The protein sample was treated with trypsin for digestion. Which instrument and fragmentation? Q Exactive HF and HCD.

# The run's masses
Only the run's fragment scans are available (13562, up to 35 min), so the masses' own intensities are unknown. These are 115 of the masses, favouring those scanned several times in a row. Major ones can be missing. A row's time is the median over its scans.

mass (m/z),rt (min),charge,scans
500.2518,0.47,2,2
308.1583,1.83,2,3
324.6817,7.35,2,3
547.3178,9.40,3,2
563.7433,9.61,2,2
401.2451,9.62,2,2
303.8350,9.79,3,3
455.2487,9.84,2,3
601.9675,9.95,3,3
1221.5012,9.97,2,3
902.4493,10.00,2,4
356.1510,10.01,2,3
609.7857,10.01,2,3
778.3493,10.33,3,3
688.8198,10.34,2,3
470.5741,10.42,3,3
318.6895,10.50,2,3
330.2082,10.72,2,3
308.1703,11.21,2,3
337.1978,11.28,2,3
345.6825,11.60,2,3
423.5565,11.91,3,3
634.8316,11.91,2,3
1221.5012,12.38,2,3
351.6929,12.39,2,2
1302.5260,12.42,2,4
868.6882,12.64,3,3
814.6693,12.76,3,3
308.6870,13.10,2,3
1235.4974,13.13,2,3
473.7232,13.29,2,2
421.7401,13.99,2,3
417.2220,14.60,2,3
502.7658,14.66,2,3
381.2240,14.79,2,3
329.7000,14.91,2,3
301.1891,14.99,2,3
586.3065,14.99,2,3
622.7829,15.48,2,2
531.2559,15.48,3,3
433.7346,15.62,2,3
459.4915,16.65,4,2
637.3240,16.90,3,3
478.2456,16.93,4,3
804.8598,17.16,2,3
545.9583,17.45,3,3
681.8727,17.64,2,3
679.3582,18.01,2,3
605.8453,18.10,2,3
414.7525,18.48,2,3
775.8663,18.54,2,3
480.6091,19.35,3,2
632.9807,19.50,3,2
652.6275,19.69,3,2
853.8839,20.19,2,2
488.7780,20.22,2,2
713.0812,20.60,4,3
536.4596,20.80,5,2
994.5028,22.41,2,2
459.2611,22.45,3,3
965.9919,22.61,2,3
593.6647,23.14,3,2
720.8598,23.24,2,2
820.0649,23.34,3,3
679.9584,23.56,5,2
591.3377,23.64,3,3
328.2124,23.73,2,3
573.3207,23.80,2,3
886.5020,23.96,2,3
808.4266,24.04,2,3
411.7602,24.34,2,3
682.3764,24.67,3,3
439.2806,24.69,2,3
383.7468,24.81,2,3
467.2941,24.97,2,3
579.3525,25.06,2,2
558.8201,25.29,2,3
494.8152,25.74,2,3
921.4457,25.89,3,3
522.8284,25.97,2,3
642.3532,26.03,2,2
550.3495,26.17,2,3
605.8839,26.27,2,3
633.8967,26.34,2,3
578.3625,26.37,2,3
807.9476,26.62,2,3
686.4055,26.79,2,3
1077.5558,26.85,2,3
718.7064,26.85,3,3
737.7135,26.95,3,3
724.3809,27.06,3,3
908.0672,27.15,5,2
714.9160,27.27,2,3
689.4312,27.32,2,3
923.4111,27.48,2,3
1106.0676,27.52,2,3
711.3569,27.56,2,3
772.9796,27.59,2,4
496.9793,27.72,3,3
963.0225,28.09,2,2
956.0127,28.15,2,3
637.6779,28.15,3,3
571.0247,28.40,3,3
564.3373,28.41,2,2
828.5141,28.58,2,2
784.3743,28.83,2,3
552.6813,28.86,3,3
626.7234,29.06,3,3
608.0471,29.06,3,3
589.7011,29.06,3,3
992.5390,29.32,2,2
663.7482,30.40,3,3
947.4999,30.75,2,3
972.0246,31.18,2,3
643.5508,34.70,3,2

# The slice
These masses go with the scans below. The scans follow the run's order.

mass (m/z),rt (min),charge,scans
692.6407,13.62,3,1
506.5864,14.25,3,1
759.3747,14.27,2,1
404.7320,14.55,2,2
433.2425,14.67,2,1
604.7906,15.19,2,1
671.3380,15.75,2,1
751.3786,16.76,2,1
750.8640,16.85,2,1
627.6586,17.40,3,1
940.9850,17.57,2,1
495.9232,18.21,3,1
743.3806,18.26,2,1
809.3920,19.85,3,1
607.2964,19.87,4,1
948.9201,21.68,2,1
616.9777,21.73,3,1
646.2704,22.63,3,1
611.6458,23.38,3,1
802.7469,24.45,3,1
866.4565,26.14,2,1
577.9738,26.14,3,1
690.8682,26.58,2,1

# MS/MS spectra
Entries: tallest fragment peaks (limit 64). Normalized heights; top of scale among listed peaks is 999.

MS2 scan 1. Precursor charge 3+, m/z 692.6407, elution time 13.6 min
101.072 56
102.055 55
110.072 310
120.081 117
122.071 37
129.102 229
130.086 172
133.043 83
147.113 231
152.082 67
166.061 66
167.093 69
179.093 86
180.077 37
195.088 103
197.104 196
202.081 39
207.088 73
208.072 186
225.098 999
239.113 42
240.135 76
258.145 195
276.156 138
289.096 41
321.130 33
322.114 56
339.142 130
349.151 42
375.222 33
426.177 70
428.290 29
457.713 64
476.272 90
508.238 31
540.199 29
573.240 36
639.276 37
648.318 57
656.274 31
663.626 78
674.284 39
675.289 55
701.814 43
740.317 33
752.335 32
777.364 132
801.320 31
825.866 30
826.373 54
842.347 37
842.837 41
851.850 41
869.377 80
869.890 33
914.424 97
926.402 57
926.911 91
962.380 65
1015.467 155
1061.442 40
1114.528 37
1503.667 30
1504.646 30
Peptide: SHNSFTC[Carbamidomethyl]QVTHEGDTVEK (0.99)
Annotated peaks: imm. Q at 101.072, imm. E at 102.055, imm. H at 110.072, imm. F at 120.081, y1-H2O at 129.102, y1-NH3 at 130.086, imm. C(cam) at 133.043, y1 at 147.113, a2 at 197.104, int(NS) at 202.081, b2-H2O at 207.088, b2 at 225.098, int(TH) at 239.113, y2-H2O at 258.145, y2 at 276.156, int(C[Carbamidomethyl]Q) at 289.096, b3-H2O at 321.130, b3-NH3 at 322.114, b3 at 339.142, int(NSF) at 349.151, y3 at 375.222, b4 at 426.177, y8++ at 457.713, y4 at 476.272, y9++ at 508.238, b5 at 573.240, y6 at 648.318, b6-H2O at 656.274, y17+++ at 663.626, b6 at 674.284, y12++ at 701.814, y13++ at 752.335, y7 at 777.364, y14++ at 825.866, y14++ 13C at 826.373, b15-H2O++ at 842.347, b15-NH3++ at 842.837, y15++ at 869.377, y8 at 914.424, y16++ at 926.402, y16++ 13C at 926.911, b8 at 962.380, y9 at 1015.467, b9 at 1061.442, y10 at 1114.528, y13 at 1503.667

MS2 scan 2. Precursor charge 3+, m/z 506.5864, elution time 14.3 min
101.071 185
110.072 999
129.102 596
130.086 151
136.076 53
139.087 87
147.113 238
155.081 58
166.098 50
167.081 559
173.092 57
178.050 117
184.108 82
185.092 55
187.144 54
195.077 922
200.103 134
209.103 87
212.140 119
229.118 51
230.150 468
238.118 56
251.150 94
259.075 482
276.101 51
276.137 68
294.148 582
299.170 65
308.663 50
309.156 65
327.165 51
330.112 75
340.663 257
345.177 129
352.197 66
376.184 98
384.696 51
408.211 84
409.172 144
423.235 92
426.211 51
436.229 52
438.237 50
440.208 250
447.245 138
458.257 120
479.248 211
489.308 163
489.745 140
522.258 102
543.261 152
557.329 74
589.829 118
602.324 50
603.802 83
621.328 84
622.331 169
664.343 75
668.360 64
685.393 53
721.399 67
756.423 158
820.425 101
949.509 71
Peptide: QM[Oxidation]ATLHAQVIDM[Oxidation]K (0.99)
Annotated peaks: a1 at 101.071, imm. H at 110.072, y1-H2O at 129.102, y1-NH3 at 130.086, y1 at 147.113, int(AT-H2O) at 155.081, int(AT) at 173.092, int(AQ) at 200.103, int(HA) at 209.103, int(ID) at 229.118, y2-CH4SO at 230.150, int(LH) at 251.150, b2-NH3 at 259.075, b2 at 276.101, y2-H2O at 276.137, y2 at 294.148, int(AQV) at 299.170, b3-NH3 at 330.112, b6-H2O++ at 340.663, y3-CH4SO at 345.177, int(TLH) at 352.197, b7-H2O++ at 376.184, y3 at 409.172, int(ATLH) at 423.235, int(HAQV) at 436.229, b8-H2O++ at 440.208, y8-CH4SO++ at 447.245, y8++ at 479.248, b9-H2O++ at 489.745, y4 at 522.258, b5-H2O at 543.261, y5-CH4SO at 557.329, b11-H2O++ at 603.802, y5 at 621.328, y6-CH4SO at 685.393, y7-CH4SO at 756.423, y7 at 820.425

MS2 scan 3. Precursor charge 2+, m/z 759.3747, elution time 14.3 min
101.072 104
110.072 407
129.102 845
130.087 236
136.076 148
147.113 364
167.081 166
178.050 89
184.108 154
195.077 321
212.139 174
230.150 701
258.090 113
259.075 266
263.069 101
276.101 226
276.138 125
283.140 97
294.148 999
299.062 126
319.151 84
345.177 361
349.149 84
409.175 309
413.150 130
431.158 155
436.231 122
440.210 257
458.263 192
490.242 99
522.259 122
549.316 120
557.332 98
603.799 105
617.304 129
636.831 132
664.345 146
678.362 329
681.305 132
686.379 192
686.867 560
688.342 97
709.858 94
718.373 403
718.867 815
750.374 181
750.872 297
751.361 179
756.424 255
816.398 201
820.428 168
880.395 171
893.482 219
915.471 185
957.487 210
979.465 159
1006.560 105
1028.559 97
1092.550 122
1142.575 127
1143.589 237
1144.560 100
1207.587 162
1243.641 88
The same neutral mass as scan 2, at another charge and at about the same time. Shared peaks include that scan's b2, y1, y2, y3, y4 and y7.
Peptide: QM[Oxidation]ATLHAQVIDM[Oxidation]K (0.99)
Annotated peaks: a1 at 101.072, imm. H at 110.072, y1-H2O at 129.102, y1-NH3 at 130.087, y1 at 147.113, y2-CH4SO at 230.150, b2-H2O at 258.090, b2-NH3 at 259.075, b2 at 276.101, y2-H2O at 276.138, b3-CH4SO at 283.140, y2 at 294.148, y3-CH4SO at 345.177, y3 at 409.175, b4-NH3 at 431.158, int(HAQV) at 436.231, b8-H2O++ at 440.210, y4-CH4SO at 458.263, b9-NH3++ at 490.242, y4 at 522.259, y5-CH4SO at 557.332, b11-H2O++ at 603.799, b6-NH3 at 681.305, precursor-H2O++ at 750.374, precursor-H2O++ 13C at 750.872, b7-H2O at 751.361, y7-CH4SO at 756.424, y7 at 820.428, b8-NH3 at 880.395, y8-CH4SO at 893.482, y8 at 957.487, b9-NH3 at 979.465, b10-NH3 at 1092.550, b11-NH3 at 1207.587

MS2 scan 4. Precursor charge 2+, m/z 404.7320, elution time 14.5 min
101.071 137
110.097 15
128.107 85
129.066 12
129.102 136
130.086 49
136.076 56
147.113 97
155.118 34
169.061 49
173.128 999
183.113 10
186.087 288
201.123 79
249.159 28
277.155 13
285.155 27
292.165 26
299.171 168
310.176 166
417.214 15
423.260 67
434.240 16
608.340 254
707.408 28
Peptide: TVGQLYK (0.99)
Annotated peaks: imm. Q at 101.071, y1-H2O at 129.102, y1-NH3 at 130.086, imm. Y at 136.076, y1 at 147.113, a2 at 173.128, b2-H2O at 183.113, int(GQ) at 186.087, b2 at 201.123, int(LY-CO) at 249.159, int(LY) at 277.155, int(VGQ) at 285.155, y2-H2O at 292.165, int(GQL) at 299.171, y2 at 310.176, y3 at 423.260, y5 at 608.340, y6 at 707.408

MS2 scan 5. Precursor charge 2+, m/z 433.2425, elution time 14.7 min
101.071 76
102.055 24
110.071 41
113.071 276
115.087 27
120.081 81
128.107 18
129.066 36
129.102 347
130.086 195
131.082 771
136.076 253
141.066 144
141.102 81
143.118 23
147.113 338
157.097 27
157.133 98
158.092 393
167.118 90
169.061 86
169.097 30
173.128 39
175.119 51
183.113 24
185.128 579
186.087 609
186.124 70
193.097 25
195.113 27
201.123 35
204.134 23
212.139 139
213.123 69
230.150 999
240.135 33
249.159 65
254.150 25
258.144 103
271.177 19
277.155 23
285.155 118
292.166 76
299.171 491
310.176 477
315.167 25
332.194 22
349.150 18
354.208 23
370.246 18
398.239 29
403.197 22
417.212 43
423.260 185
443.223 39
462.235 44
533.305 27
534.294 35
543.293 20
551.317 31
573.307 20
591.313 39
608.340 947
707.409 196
Compared with scan 4, the neutral mass is about 57.02 Da heavier. The peaks in common include that scan's y1, y2, y3, y5 and y6. Shifted by that mass: scan 4's b2 to 258.144.
Peptide: [Carbamidomethyl]-TVGQLYK (0.90)
Annotated peaks: imm. Q at 101.071, y1-H2O at 129.102, y1-NH3 at 130.086, a1 at 131.082, imm. Y at 136.076, y1 at 147.113, int(VG) at 157.097, int(GQ-CO) at 158.092, int(GQ) at 186.087, a2 at 230.150, b2-H2O at 240.135, int(LY-CO) at 249.159, b2 at 258.144, int(LY) at 277.155, int(VGQ) at 285.155, y2-H2O at 292.166, int(GQL) at 299.171, y2 at 310.176, b3 at 315.167, y6++ at 354.208, int(VGQL) at 398.239, y3 at 423.260, b4 at 443.223, int(GQLY) at 462.235, y4-H2O at 533.305, y4-NH3 at 534.294, y4 at 551.317, y5-NH3 at 591.313, y5 at 608.340, y6 at 707.409

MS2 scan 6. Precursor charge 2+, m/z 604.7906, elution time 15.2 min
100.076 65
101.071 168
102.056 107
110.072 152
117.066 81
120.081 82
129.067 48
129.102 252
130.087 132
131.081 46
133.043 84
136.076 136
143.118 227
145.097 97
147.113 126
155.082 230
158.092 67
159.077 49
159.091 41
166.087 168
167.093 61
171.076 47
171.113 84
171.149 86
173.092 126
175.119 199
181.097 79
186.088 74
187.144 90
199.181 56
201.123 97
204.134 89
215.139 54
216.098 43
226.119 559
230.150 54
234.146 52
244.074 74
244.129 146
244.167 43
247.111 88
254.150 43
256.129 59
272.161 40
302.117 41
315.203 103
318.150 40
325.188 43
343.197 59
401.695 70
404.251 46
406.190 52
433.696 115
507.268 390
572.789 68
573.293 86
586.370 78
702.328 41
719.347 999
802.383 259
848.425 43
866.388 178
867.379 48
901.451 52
Peptide: ATAVM[Oxidation]PDGQFR (0.99)
Annotated peaks: imm. Q at 101.071, imm. F at 120.081, int(AV-CO) at 143.118, a2 at 145.097, b2-H2O at 155.082, y1-NH3 at 158.092, int(AV) at 171.113, b2 at 173.092, y1 at 175.119, int(GQ) at 186.088, b3-H2O at 226.119, b3 at 244.129, int(VM[Oxidation]) at 247.111, int(TAV-H2O) at 254.150, int(TAV) at 272.161, a4 at 315.203, int(AVM[Oxidation]) at 318.150, b4-H2O at 325.188, b4 at 343.197, y7-CH4SO++ at 401.695, y7++ at 433.696, y4 at 507.268, precursor-CH4SO++ at 572.789, precursor-CH4SO++ 13C at 573.293, y6-NH3 at 702.328, y6 at 719.347, y7-CH4SO at 802.383, y7 at 866.388, y8-CH4SO at 901.451

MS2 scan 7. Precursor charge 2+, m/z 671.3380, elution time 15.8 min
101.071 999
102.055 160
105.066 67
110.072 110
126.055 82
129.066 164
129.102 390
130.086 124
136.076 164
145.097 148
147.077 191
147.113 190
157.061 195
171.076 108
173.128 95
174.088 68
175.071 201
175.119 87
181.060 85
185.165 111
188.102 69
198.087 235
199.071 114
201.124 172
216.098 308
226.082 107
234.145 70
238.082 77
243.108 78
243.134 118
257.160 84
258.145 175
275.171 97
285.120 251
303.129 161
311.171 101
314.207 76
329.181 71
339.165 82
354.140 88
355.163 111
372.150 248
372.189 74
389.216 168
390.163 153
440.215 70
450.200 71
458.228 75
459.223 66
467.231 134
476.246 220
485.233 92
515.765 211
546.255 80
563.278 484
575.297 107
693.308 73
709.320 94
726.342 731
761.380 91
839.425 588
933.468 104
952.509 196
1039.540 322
Peptide: SSQSLLYSSNQK (0.99)
Annotated peaks: imm. Q at 101.071, y1-H2O at 129.102, y1-NH3 at 130.086, imm. Y at 136.076, a2 at 147.077, y1 at 147.113, b2-H2O at 157.061, int(SL-CO) at 173.128, b2 at 175.071, int(SQ-CO) at 188.102, int(SQ-H2O) at 198.087, int(SL) at 201.124, int(SQ) at 216.098, int(NQ) at 243.108, y2-H2O at 257.160, y2-NH3 at 258.145, y2 at 275.171, b3-H2O at 285.120, b3 at 303.129, int(QSL-H2O) at 311.171, int(SLL) at 314.207, int(QSL) at 329.181, y6-NH3++ at 355.163, b4-H2O at 372.150, y3-NH3 at 372.189, y3 at 389.216, b4 at 390.163, y4-NH3 at 459.223, y4 at 476.246, b5-H2O at 485.233, y5-NH3 at 546.255, y5 at 563.278, y10-H2O++ at 575.297, y6-NH3 at 709.320, y6 at 726.342, b7-H2O at 761.380, y7 at 839.425, y8 at 952.509, y9 at 1039.540

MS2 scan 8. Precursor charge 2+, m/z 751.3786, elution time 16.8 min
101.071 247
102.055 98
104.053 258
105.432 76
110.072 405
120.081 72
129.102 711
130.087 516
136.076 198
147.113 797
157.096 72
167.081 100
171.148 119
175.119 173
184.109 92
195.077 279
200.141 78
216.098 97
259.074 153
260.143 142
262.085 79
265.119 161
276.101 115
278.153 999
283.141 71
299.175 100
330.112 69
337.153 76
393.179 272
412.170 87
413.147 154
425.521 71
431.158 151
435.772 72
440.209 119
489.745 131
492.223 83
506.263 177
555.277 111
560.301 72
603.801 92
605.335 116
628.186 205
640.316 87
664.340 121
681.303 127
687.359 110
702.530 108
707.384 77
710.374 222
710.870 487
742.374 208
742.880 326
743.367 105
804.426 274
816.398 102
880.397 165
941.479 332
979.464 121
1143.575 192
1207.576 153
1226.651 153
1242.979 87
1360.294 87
Relative to scan 3, the neutral mass is about 15.99 Da lighter. The peaks in common include that scan's b2 and y1. Shifted by that mass: scan 3's y2 to 278.153, y3 to 393.179, y4 to 506.263, y7 to 804.426, y8 to 941.479.
Peptide: QM[Oxidation]ATLHAQVIDMK (0.99)
Annotated peaks: a1 at 101.071, imm. M at 104.053, imm. H at 110.072, y1-H2O at 129.102, y1-NH3 at 130.087, y1 at 147.113, b2-NH3 at 259.074, y2-H2O at 260.143, b2 at 276.101, y2 at 278.153, b3-CH4SO at 283.141, b3-NH3 at 330.112, y3 at 393.179, b4-NH3 at 431.158, b8-H2O++ at 440.209, b9-H2O++ at 489.745, y4 at 506.263, b11-H2O++ at 603.801, y5 at 605.335, b6-NH3 at 681.303, precursor-H2O++ at 742.374, precursor-H2O++ 13C at 742.880, y7 at 804.426, b8-NH3 at 880.397, y8 at 941.479, b9-NH3 at 979.464, b11-NH3 at 1207.576, y11 at 1226.651

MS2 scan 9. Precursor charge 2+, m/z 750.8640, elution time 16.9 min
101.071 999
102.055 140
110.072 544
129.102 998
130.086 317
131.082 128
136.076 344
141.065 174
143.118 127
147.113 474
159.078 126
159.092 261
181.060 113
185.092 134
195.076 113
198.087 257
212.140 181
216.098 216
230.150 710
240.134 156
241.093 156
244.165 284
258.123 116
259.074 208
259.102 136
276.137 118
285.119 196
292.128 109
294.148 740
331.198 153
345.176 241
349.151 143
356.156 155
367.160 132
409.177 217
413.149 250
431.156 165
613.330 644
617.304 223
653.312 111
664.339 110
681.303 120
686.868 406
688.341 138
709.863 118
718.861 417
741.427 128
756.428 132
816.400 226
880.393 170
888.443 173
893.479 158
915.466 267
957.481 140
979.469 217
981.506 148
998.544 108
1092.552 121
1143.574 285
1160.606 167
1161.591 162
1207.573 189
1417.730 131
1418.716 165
Relative to scan 3, this peptide measures about 17.02 Da lighter. The peaks in common include that scan's y1, y2, y3 and y8. Moved by the same mass: scan 3's b2 to 259.074.
Peptide: [Gln->pyro-Glu]-QM[Oxidation]ATLHAQVIDM[Oxidation]K (0.99)
Annotated peaks: imm. Q at 101.071, imm. H at 110.072, y1-H2O at 129.102, y1-NH3 at 130.086, y1 at 147.113, b2-CH4SO at 195.076, y2-CH4SO at 230.150, b2 at 259.074, y2-H2O at 276.137, y2 at 294.148, y3-CH4SO at 345.176, b4-CH4SO at 367.160, y3 at 409.177, b4-H2O at 413.149, b4 at 431.156, b6-CH4SO at 617.304, b6 at 681.303, b7-CH4SO at 688.341, precursor-CH4SO++ at 718.861, y7-CH4SO at 756.428, b8-CH4SO at 816.400, b8 at 880.393, y8-CH4SO at 893.479, b9-CH4SO at 915.466, y8 at 957.481, b9 at 979.469, b10 at 1092.552, b11-CH4SO at 1143.574, b11 at 1207.573

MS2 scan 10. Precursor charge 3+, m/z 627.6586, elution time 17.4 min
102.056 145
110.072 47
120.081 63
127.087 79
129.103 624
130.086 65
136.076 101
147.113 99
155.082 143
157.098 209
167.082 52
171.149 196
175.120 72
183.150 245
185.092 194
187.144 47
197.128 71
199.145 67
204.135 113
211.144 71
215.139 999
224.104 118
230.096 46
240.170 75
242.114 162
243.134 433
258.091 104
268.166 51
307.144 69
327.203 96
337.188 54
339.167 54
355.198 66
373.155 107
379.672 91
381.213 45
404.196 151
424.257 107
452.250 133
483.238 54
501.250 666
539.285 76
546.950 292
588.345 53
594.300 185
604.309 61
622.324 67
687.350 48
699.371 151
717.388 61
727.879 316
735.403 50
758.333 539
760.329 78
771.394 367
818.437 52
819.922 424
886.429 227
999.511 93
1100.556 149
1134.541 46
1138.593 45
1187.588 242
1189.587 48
Peptide: LEPSGPISTIKPC[Carbamidomethyl]PPC[Carbamidomethyl]K (0.75)
Annotated peaks: imm. E at 102.056, int(GP-CO) at 127.087, y1-H2O at 129.103, y1-NH3 at 130.086, y1 at 147.113, int(GP) at 155.082, int(PS-CO) at 157.098, int(PS-H2O) at 167.082, int(PI-CO) at 183.150, int(PS) at 185.092, int(PI) at 211.144, a2 at 215.139, int(PSG-H2O) at 224.104, int(PC[Carbamidomethyl]-CO) at 230.096, int(PSG) at 242.114, b2 at 243.134, int(PC[Carbamidomethyl]) at 258.091, int(GPI) at 268.166, y2 at 307.144, int(PSGP) at 339.167, int(SGPI) at 355.198, y6++ at 379.672, y3 at 404.196, int(PSGPI) at 452.250, y4-H2O at 483.238, y4 at 501.250, int(PSGPIS) at 539.285, y15+++ at 546.950, y10++ at 594.300, y12++ at 699.371, y13++ at 727.879, y6 at 758.333, y14++ at 771.394, y15++ at 819.922, y7 at 886.429, y8 at 999.511, y9 at 1100.556, y10 at 1187.588

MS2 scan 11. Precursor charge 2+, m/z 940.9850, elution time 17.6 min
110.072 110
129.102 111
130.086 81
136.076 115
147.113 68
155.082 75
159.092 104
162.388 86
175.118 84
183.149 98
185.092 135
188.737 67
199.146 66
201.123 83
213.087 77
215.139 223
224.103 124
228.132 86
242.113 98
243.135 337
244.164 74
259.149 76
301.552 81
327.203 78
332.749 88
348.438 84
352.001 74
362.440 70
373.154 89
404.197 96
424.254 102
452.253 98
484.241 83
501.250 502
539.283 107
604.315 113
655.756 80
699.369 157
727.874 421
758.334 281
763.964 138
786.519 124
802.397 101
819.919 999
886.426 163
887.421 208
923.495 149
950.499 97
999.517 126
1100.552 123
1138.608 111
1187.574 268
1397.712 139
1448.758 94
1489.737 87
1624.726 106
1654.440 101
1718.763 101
Peptide: LEPSGPISTIKPC[Carbamidomethyl]PPC[Carbamidomethyl]K (0.75)
Annotated peaks: y1-H2O at 129.102, y1-NH3 at 130.086, y1 at 147.113, int(GP) at 155.082, int(PS) at 185.092, int(IS) at 201.123, a2 at 215.139, int(PSG-H2O) at 224.103, int(PSG) at 242.113, b2 at 243.135, y3 at 404.197, int(PSGPI) at 452.253, b5 at 484.241, y4 at 501.250, int(PSGPIS) at 539.283, y12++ at 699.369, y13++ at 727.874, y6 at 758.334, y15++ at 819.919, y7 at 886.426, y8 at 999.517, y9 at 1100.552, y10 at 1187.574, y12 at 1397.712

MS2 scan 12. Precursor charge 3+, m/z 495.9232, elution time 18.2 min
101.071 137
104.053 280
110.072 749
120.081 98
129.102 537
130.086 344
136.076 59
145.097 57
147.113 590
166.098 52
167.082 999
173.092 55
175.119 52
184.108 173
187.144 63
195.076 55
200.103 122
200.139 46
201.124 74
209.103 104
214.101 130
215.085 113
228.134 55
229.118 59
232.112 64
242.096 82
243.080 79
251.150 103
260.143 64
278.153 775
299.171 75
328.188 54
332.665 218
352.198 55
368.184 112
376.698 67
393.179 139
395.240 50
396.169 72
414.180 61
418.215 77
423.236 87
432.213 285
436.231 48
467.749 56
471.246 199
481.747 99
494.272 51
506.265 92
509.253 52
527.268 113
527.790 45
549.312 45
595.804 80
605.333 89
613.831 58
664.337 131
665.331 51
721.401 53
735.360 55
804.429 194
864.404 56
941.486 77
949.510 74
Relative to scan 8, the neutral mass is about 15.99 Da lighter. Recurring here: scan 8's y1, y2, y3, y4, y5, y7 and y8.
Peptide: QMATLHAQVIDMK (0.99)
Annotated peaks: a1 at 101.071, imm. M at 104.053, imm. H at 110.072, y1-H2O at 129.102, y1-NH3 at 130.086, int(AT-CO) at 145.097, y1 at 147.113, int(AT) at 173.092, int(AQ) at 200.103, int(QV-CO) at 200.139, int(ID-CO) at 201.124, int(HA) at 209.103, int(QV) at 228.134, int(ID) at 229.118, a2 at 232.112, b2-H2O at 242.096, b2-NH3 at 243.080, int(LH) at 251.150, y2-H2O at 260.143, y2 at 278.153, int(AQV) at 299.171, int(VID) at 328.188, b6-H2O++ at 332.665, int(TLH) at 352.198, b7-H2O++ at 368.184, y3 at 393.179, b4-H2O at 414.180, int(ATLH) at 423.236, b8-H2O++ at 432.213, int(HAQV) at 436.231, y8++ at 471.246, b9-H2O++ at 481.747, y4 at 506.265, b5-H2O at 527.268, y9++ at 527.790, b11-H2O++ at 595.804, y5 at 605.333, y11++ at 613.831, b7-H2O at 735.360, y7 at 804.429, b8-NH3 at 864.404, y8 at 941.486

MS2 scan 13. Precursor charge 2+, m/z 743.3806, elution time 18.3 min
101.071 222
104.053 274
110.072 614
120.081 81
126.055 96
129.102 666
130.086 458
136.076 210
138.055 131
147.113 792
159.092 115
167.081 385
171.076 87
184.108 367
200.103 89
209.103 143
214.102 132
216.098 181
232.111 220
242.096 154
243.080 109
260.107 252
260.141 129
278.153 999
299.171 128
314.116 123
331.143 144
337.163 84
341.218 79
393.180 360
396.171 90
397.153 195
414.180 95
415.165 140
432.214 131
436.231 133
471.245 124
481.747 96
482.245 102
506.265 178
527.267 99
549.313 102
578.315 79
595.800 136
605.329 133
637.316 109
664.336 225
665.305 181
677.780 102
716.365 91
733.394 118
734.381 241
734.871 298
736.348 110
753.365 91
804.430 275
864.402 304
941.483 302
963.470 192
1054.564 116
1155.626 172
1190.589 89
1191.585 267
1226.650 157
Same neutral mass as scan 12, in a different charge state and at about the same time. Recurring here: scan 12's y1, y2, y3, y4, y5, y7, y8 and y8++.
Peptide: QMATLHAQVIDMK (0.99)
Annotated peaks: a1 at 101.071, imm. M at 104.053, imm. H at 110.072, y1-H2O at 129.102, y1-NH3 at 130.086, y1 at 147.113, int(AQ) at 200.103, int(HA) at 209.103, a2 at 232.111, b2-H2O at 242.096, b2-NH3 at 243.080, b2 at 260.107, y2-H2O at 260.141, y2 at 278.153, int(AQV) at 299.171, b3-NH3 at 314.116, b3 at 331.143, int(HAQ) at 337.163, int(QVI) at 341.218, y3 at 393.180, b4-H2O at 414.180, b4-NH3 at 415.165, b8-H2O++ at 432.214, int(HAQV) at 436.231, y8++ at 471.245, b9-H2O++ at 481.747, b9-NH3++ at 482.245, y4 at 506.265, b5-H2O at 527.267, y10++ at 578.315, b11-H2O++ at 595.800, y5 at 605.329, b6-H2O at 664.336, b6-NH3 at 665.305, y6-NH3 at 716.365, y6 at 733.394, precursor-H2O++ at 734.381, precursor-NH3++ at 734.871, b7-NH3 at 736.348, b7 at 753.365, y7 at 804.430, b8-NH3 at 864.402, y8 at 941.483, b9-NH3 at 963.470, y9 at 1054.564, y10 at 1155.626, b11-H2O at 1190.589, b11-NH3 at 1191.585, y11 at 1226.650

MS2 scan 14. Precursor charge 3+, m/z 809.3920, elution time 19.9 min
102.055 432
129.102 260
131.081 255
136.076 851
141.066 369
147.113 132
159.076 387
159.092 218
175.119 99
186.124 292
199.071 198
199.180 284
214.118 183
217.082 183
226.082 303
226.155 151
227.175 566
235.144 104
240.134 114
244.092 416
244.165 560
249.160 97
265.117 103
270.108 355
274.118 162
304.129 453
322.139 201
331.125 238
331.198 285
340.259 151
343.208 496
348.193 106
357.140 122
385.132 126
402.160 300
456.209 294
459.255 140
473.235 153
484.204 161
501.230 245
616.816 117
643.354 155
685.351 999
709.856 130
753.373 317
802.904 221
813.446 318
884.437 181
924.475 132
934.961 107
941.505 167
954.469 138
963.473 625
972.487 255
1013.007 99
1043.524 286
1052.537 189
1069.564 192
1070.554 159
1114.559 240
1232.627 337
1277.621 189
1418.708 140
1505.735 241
Peptide: ASENVGTYVSWYQQKPEQSPK (0.99)
Annotated peaks: imm. E at 102.055, y1-H2O at 129.102, a2 at 131.081, imm. Y at 136.076, b2-H2O at 141.066, y1 at 147.113, b2 at 159.076, imm. W at 159.092, int(NV-CO) at 186.124, int(SE-H2O) at 199.071, int(NV) at 214.118, int(SE) at 217.082, int(EN-H2O) at 226.082, y2-H2O at 226.155, int(EN) at 244.092, y2 at 244.165, int(TY) at 265.117, b3-H2O at 270.108, int(SW) at 274.118, int(GTY-H2O) at 304.129, int(GTY) at 322.139, int(SEN) at 331.125, y3 at 331.198, b4-NH3 at 385.132, b4 at 402.160, y4 at 459.255, a5 at 473.235, b5-NH3 at 484.204, b5 at 501.230, y10++ at 616.816, y6 at 685.351, y11++ at 709.856, y12++ at 753.373, y13++ at 802.904, y7 at 813.446, y14++ at 884.437, y8-NH3 at 924.475, y15++ at 934.961, y8 at 941.505, y16-H2O++ at 954.469, y16++ at 963.473, y17++ at 1013.007, y9-NH3 at 1052.537, y9 at 1069.564, y10 at 1232.627, y11 at 1418.708, y12 at 1505.735
Apparently also in the isolation window: LLIYAASNQGSGVPAR/2 at m/z 808.95, with y1 at 175.119, b2 at 227.175, b3 at 340.259, y3 at 343.208, y7 at 643.354, y10 at 972.487, y11 at 1043.524, y12 at 1114.559, y13 at 1277.621

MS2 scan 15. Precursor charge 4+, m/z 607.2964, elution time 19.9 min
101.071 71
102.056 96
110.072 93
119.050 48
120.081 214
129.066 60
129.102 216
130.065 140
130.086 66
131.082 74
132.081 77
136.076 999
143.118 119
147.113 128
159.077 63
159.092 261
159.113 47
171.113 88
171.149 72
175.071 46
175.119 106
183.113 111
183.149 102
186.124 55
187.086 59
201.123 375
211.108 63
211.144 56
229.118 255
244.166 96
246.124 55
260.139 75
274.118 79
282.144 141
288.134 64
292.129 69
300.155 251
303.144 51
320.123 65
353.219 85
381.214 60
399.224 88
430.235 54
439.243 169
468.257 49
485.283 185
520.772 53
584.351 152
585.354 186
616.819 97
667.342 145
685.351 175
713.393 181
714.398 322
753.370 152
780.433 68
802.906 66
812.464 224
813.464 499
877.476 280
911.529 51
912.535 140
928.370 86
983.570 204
Same neutral mass as scan 14, in a different charge state and at about the same time. Shared peaks include that scan's b2, y1, y2, y6, y10++, y12++ and y13++.
Peptide: ASENVGTYVSWYQQKPEQSPK (0.90)
Annotated peaks: imm. Q at 101.071, imm. E at 102.056, y1-H2O at 129.102, y1-NH3 at 130.086, a2 at 131.082, imm. Y at 136.076, y1 at 147.113, b2 at 159.077, imm. W at 159.092, y2 at 244.166, y10++ at 616.819, y6-H2O at 667.342, y6 at 685.351, y12++ at 753.370, y13++ at 802.906

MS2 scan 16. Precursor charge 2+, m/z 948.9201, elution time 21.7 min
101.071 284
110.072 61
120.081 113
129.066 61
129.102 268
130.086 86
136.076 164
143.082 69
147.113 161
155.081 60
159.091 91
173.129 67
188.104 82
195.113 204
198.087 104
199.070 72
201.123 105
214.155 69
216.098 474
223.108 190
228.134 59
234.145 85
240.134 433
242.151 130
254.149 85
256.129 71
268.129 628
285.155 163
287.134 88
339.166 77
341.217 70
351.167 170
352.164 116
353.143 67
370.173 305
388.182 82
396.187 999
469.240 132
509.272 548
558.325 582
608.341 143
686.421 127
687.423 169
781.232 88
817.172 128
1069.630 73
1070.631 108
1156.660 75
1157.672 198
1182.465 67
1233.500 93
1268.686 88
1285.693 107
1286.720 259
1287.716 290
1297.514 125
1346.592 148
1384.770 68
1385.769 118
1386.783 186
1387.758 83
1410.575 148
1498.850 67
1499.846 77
Peptide: NTATVLDSD[Dehydrated]GSYFM[Oxidation]YSK (0.45); NTATVLDS[Dehydrated]DGSYFM[Oxidation]YSK (0.15); NTATVLDSDGS[Dehydrated]YFM[Oxidation]YSK (0.15); NTATVLD[Dehydrated]SDGSYFM[Oxidation]YSK (0.10)
Too few site-determining ions to place the modification firmly.
Annotated peaks (best match): imm. F at 120.081, y1-H2O at 129.102, y1-NH3 at 130.086, imm. Y at 136.076, y1 at 147.113, a2 at 188.104, b2-H2O at 198.087, b2-NH3 at 199.070, b2 at 216.098, y2 at 234.145, b3 at 287.134, b4-H2O at 370.173, b4 at 388.182, b5-H2O at 469.240, y10 at 1182.465, y11-CH4SO at 1233.500, y11 at 1297.514, y12-CH4SO at 1346.592, y12 at 1410.575

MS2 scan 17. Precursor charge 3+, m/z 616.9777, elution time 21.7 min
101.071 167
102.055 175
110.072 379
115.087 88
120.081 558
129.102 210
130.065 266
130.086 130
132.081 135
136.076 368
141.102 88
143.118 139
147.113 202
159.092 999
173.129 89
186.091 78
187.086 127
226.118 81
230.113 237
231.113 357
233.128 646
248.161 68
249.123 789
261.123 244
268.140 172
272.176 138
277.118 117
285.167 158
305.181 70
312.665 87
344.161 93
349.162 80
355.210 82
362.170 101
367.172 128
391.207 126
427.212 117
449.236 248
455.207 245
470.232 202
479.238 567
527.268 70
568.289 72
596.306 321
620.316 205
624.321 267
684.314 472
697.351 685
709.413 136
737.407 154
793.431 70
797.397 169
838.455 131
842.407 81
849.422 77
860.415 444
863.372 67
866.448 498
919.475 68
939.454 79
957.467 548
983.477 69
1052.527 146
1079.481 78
Peptide: QRPGQGLEWIGM[Oxidation]IHPN (0.99)
Annotated peaks: a1 at 101.071, imm. E at 102.055, imm. H at 110.072, imm. W at 159.092, y2 at 230.113, b2-NH3 at 268.140, b2 at 285.167, b6++ at 312.665, y3-H2O at 349.162, y3 at 367.172, int(GM[Oxidation]IH) at 455.207, y6-CH4SO at 620.316, b6 at 624.321, y6 at 684.314, a7 at 709.413, b7 at 737.407, y7 at 797.397, a8 at 838.455, b8-NH3 at 849.422, b8 at 866.448, y8-CH4SO at 919.475, y8 at 983.477, b9 at 1052.527

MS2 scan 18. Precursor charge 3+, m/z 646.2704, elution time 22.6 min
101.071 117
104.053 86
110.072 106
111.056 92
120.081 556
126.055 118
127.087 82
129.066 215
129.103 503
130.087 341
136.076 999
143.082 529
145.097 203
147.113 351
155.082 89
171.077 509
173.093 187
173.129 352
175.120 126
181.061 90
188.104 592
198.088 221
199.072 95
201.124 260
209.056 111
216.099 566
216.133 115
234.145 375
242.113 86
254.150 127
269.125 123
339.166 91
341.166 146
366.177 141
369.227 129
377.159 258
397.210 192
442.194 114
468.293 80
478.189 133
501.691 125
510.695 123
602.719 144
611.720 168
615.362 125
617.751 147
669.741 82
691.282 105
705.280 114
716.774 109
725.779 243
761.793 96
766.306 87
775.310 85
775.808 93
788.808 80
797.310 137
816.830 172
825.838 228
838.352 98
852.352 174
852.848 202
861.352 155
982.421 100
Peptide: NTATVLDSDGSYFMYSK with a calcium ion in place of two protons (+37.947 Da) (unlocalised) (0.90)
Annotated peaks: imm. M at 104.053, imm. F at 120.081, y1-H2O at 129.103, y1-NH3 at 130.087, imm. Y at 136.076, int(TA-CO) at 145.097, y1 at 147.113, int(TA-H2O) at 155.082, int(TA) at 173.093, int(TV-CO) at 173.129, a2 at 188.104, b2-H2O at 198.088, b2-NH3 at 199.072, int(TV) at 201.124, b2 at 216.099, y2-H2O at 216.133, y2 at 234.145, b3-H2O at 269.125, y3 at 397.210, y10-H2O++ at 602.719, y10++ at 611.720, y12-H2O++ at 716.774, y12++ at 725.779, y13-H2O++ at 766.306, y13++ at 775.310, y13++ 13C at 775.808, y14-H2O++ at 816.830, y14++ at 825.838, y15-H2O++ at 852.352, y15-NH3++ at 852.848, y15++ at 861.352, y8 at 982.421

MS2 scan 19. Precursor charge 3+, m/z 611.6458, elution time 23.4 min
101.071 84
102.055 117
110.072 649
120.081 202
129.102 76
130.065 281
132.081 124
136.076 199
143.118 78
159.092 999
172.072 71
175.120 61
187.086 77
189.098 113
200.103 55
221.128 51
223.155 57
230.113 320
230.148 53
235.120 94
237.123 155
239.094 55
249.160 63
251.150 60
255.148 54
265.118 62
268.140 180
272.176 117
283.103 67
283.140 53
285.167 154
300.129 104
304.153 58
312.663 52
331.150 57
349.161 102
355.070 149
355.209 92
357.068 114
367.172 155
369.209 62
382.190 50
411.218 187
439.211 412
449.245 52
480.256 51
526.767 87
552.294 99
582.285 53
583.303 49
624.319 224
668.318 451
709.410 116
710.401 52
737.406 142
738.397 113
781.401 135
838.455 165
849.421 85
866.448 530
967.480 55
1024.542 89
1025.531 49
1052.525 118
Relative to scan 17, this peptide measures about 16.00 Da lighter. Shared peaks include scan 17's b2, b6, b6++, b7, b8, b9, y2 and y3. Moved by the same mass: scan 17's y6 to 668.318, y7 to 781.401, y8 to 967.480.
Peptide: QRPGQGLEWIGMIHPN (0.99)
Annotated peaks: a1 at 101.071, imm. E at 102.055, imm. H at 110.072, imm. W at 159.092, int(IH-CO) at 223.155, y2 at 230.113, int(HP) at 235.120, int(IH) at 251.150, b2-NH3 at 268.140, int(PGQ) at 283.140, b2 at 285.167, b6-NH3++ at 304.153, b6++ at 312.663, y3-H2O at 349.161, y3 at 367.172, b7++ at 369.209, int(MIH) at 382.190, int(GMIH) at 439.211, y4 at 480.256, b9++ at 526.767, int(PGQGLE) at 582.285, b10++ at 583.303, b6 at 624.319, y6 at 668.318, a7 at 709.410, b7 at 737.406, y7 at 781.401, a8 at 838.455, b8-NH3 at 849.421, b8 at 866.448, y8 at 967.480, b9 at 1052.525

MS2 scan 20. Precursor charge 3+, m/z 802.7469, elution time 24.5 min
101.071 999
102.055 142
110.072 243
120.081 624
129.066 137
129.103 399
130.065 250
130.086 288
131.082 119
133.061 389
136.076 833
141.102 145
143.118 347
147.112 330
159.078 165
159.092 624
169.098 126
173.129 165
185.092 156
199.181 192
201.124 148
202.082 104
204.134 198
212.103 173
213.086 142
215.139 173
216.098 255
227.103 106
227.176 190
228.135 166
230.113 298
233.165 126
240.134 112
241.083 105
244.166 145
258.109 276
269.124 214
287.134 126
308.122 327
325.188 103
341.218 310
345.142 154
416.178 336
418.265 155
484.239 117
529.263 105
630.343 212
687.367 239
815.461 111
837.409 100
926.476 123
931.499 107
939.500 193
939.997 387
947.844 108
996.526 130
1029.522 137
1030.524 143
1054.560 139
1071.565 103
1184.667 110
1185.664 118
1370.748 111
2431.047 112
Peptide: ASQEISGYLSWLQQKPD[Carbamidomethyl]GTIK (0.40); ASQEISGYLSWLQQK[Carbamidomethyl]PDGTIK (0.35)
Too few site-determining ions to place the modification firmly.
Annotated peaks (best match): imm. Q at 101.071, imm. E at 102.055, y1-H2O at 129.103, y1-NH3 at 130.086, a2 at 131.082, imm. Y at 136.076, y1 at 147.112, b2 at 159.078, imm. W at 159.092, y4-NH3++ at 201.124, b3-H2O at 269.124, b3 at 287.134, int(SGY) at 308.122, int(SQE) at 345.142, b4 at 416.178, y4 at 418.265, b5 at 529.263, y6 at 687.367, y7 at 815.461, y8-NH3 at 926.476, y16++ at 939.500, y16++ 13C at 939.997, y9-NH3 at 1054.560, y9 at 1071.565, y10 at 1184.667, y10 13C at 1185.664, y11 at 1370.748

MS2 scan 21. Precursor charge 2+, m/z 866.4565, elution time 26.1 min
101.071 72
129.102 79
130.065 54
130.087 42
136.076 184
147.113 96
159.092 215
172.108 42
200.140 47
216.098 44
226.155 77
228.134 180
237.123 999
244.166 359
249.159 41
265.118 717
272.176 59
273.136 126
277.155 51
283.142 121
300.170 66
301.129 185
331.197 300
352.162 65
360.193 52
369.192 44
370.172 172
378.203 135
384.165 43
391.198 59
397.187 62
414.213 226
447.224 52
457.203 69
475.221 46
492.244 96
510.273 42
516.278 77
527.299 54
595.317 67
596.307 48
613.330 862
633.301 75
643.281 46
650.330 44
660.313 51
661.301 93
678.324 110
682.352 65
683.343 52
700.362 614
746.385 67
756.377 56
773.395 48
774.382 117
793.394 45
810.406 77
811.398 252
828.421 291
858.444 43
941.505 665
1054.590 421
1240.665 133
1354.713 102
Peptide: TYLNWLLQSPGQSPK (0.75)
Annotated peaks: imm. Q at 101.071, y1-H2O at 129.102, y1-NH3 at 130.087, imm. Y at 136.076, y1 at 147.113, imm. W at 159.092, int(LN-CO) at 200.140, int(QS) at 216.098, y2-H2O at 226.155, int(LN) at 228.134, a2 at 237.123, y2 at 244.166, int(YL-CO) at 249.159, b2 at 265.118, int(WL-CO) at 272.176, int(NW-CO) at 273.136, int(YL) at 277.155, int(PGQ) at 283.142, int(WL) at 300.170, int(NW) at 301.129, y3 at 331.197, b3-H2O at 360.193, int(QSPG) at 370.172, b3 at 378.203, int(YLN) at 391.198, int(LNW) at 414.213, b4-NH3 at 475.221, b4 at 492.244, y5 at 516.278, int(LNWL) at 527.299, y6-H2O at 595.317, y6-NH3 at 596.307, y6 at 613.330, a5 at 650.330, b5-H2O at 660.313, b5-NH3 at 661.301, b5 at 678.324, y7-H2O at 682.352, y7 at 700.362, b6-H2O at 773.395, b6-NH3 at 774.382, y8-H2O at 810.406, y8-NH3 at 811.398, y8 at 828.421, y9 at 941.505, y10 at 1054.590, y11 at 1240.665, y12 at 1354.713

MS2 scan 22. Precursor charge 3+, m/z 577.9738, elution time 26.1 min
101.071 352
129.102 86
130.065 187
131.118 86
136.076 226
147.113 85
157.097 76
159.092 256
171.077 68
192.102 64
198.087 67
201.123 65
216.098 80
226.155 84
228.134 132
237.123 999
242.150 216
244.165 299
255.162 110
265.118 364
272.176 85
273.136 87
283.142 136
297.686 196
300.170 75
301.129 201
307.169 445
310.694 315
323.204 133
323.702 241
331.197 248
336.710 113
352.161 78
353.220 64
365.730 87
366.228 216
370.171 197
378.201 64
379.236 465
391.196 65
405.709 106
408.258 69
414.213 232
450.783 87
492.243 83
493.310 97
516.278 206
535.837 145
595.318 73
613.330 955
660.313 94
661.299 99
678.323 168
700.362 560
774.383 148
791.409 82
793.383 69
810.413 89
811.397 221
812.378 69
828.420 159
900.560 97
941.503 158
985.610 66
Peptide: TYLNWLLQSPGQSPK (0.75)
Annotated peaks: imm. Q at 101.071, y1-H2O at 129.102, imm. Y at 136.076, y1 at 147.113, y3-H2O++ at 157.097, imm. W at 159.092, int(QS-H2O) at 198.087, int(QS) at 216.098, y2-H2O at 226.155, int(LN) at 228.134, a2 at 237.123, int(LQ) at 242.150, y2 at 244.165, b2 at 265.118, int(WL-CO) at 272.176, int(NW-CO) at 273.136, int(PGQ) at 283.142, int(WL) at 300.170, int(NW) at 301.129, y6++ at 307.169, y3 at 331.197, int(QSPG) at 370.171, b3 at 378.201, int(YLN) at 391.196, y8-H2O++ at 405.709, int(LNW) at 414.213, b4 at 492.243, y5 at 516.278, y6-H2O at 595.318, y6 at 613.330, b5-H2O at 660.313, b5-NH3 at 661.299, b5 at 678.323, y7 at 700.362, b6-NH3 at 774.383, b6 at 791.409, y8-H2O at 810.413, y8-NH3 at 811.397, y8 at 828.420, y9 at 941.503

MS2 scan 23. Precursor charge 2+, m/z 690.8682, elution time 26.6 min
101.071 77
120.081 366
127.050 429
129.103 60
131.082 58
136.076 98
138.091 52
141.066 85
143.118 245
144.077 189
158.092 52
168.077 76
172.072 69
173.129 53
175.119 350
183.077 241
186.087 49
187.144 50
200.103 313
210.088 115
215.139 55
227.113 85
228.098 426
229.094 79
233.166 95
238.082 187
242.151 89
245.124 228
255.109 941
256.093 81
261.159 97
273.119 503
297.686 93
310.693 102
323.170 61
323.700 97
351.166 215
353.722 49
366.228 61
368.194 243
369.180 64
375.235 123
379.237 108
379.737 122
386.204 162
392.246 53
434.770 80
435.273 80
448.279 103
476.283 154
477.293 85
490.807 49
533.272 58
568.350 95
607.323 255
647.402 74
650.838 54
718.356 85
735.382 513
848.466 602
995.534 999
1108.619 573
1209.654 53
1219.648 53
Peptide: [Carbamidomethyl]-NTLFLQMTSLR (0.90)
Annotated peaks: imm. Q at 101.071, imm. F at 120.081, a1 at 144.077, y1-NH3 at 158.092, b1 at 172.072, y1 at 175.119, int(TL-CO) at 187.144, int(TL) at 215.139, int(LF-CO) at 233.166, int(LQ) at 242.151, a2 at 245.124, b2-H2O at 255.109, b2-NH3 at 256.093, int(LF) at 261.159, b2 at 273.119, y6++ at 368.194, b3-NH3 at 369.180, y3 at 375.235, b3 at 386.204, y4 at 476.283, b4 at 533.272, y5 at 607.323, y6-NH3 at 718.356, y6 at 735.382, y7 at 848.466, y8 at 995.534, y9 at 1108.619

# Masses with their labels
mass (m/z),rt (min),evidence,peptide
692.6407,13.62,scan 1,SHNSFTC[Carbamidomethyl]QVTHEGDTVEK
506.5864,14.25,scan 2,QM[Oxidation]ATLHAQVIDM[Oxidation]K
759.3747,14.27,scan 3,QM[Oxidation]ATLHAQVIDM[Oxidation]K
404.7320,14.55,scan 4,TVGQLYK
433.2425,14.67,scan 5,[Carbamidomethyl]-TVGQLYK
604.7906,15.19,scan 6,ATAVM[Oxidation]PDGQFR
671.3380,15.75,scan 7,SSQSLLYSSNQK
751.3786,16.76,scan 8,QM[Oxidation]ATLHAQVIDMK
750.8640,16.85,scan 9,[Gln->pyro-Glu]-QM[Oxidation]ATLHAQVIDM[Oxidation]K
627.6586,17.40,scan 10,LEPSGPISTIKPC[Carbamidomethyl]PPC[Carbamidomethyl]K (uncertain)
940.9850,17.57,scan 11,LEPSGPISTIKPC[Carbamidomethyl]PPC[Carbamidomethyl]K (uncertain)
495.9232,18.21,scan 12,QMATLHAQVIDMK
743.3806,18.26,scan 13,QMATLHAQVIDMK
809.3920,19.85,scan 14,ASENVGTYVSWYQQKPEQSPK
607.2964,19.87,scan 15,ASENVGTYVSWYQQKPEQSPK
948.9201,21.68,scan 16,NTATVLDSD[Dehydrated]GSYFM[Oxidation]YSK (site uncertain)
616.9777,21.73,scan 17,QRPGQGLEWIGM[Oxidation]IHPN
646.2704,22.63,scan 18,"NTATVLDSDGSYFMYSK plus a calcium ion in place of two protons (+37.947 Da), site not determined"
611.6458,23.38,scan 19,QRPGQGLEWIGMIHPN
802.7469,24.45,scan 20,ASQEISGYLSWLQQKPD[Carbamidomethyl]GTIK (only a guess)
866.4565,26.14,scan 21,TYLNWLLQSPGQSPK (uncertain)
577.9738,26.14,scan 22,TYLNWLLQSPGQSPK (uncertain)
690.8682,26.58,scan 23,[Carbamidomethyl]-NTLFLQMTSLR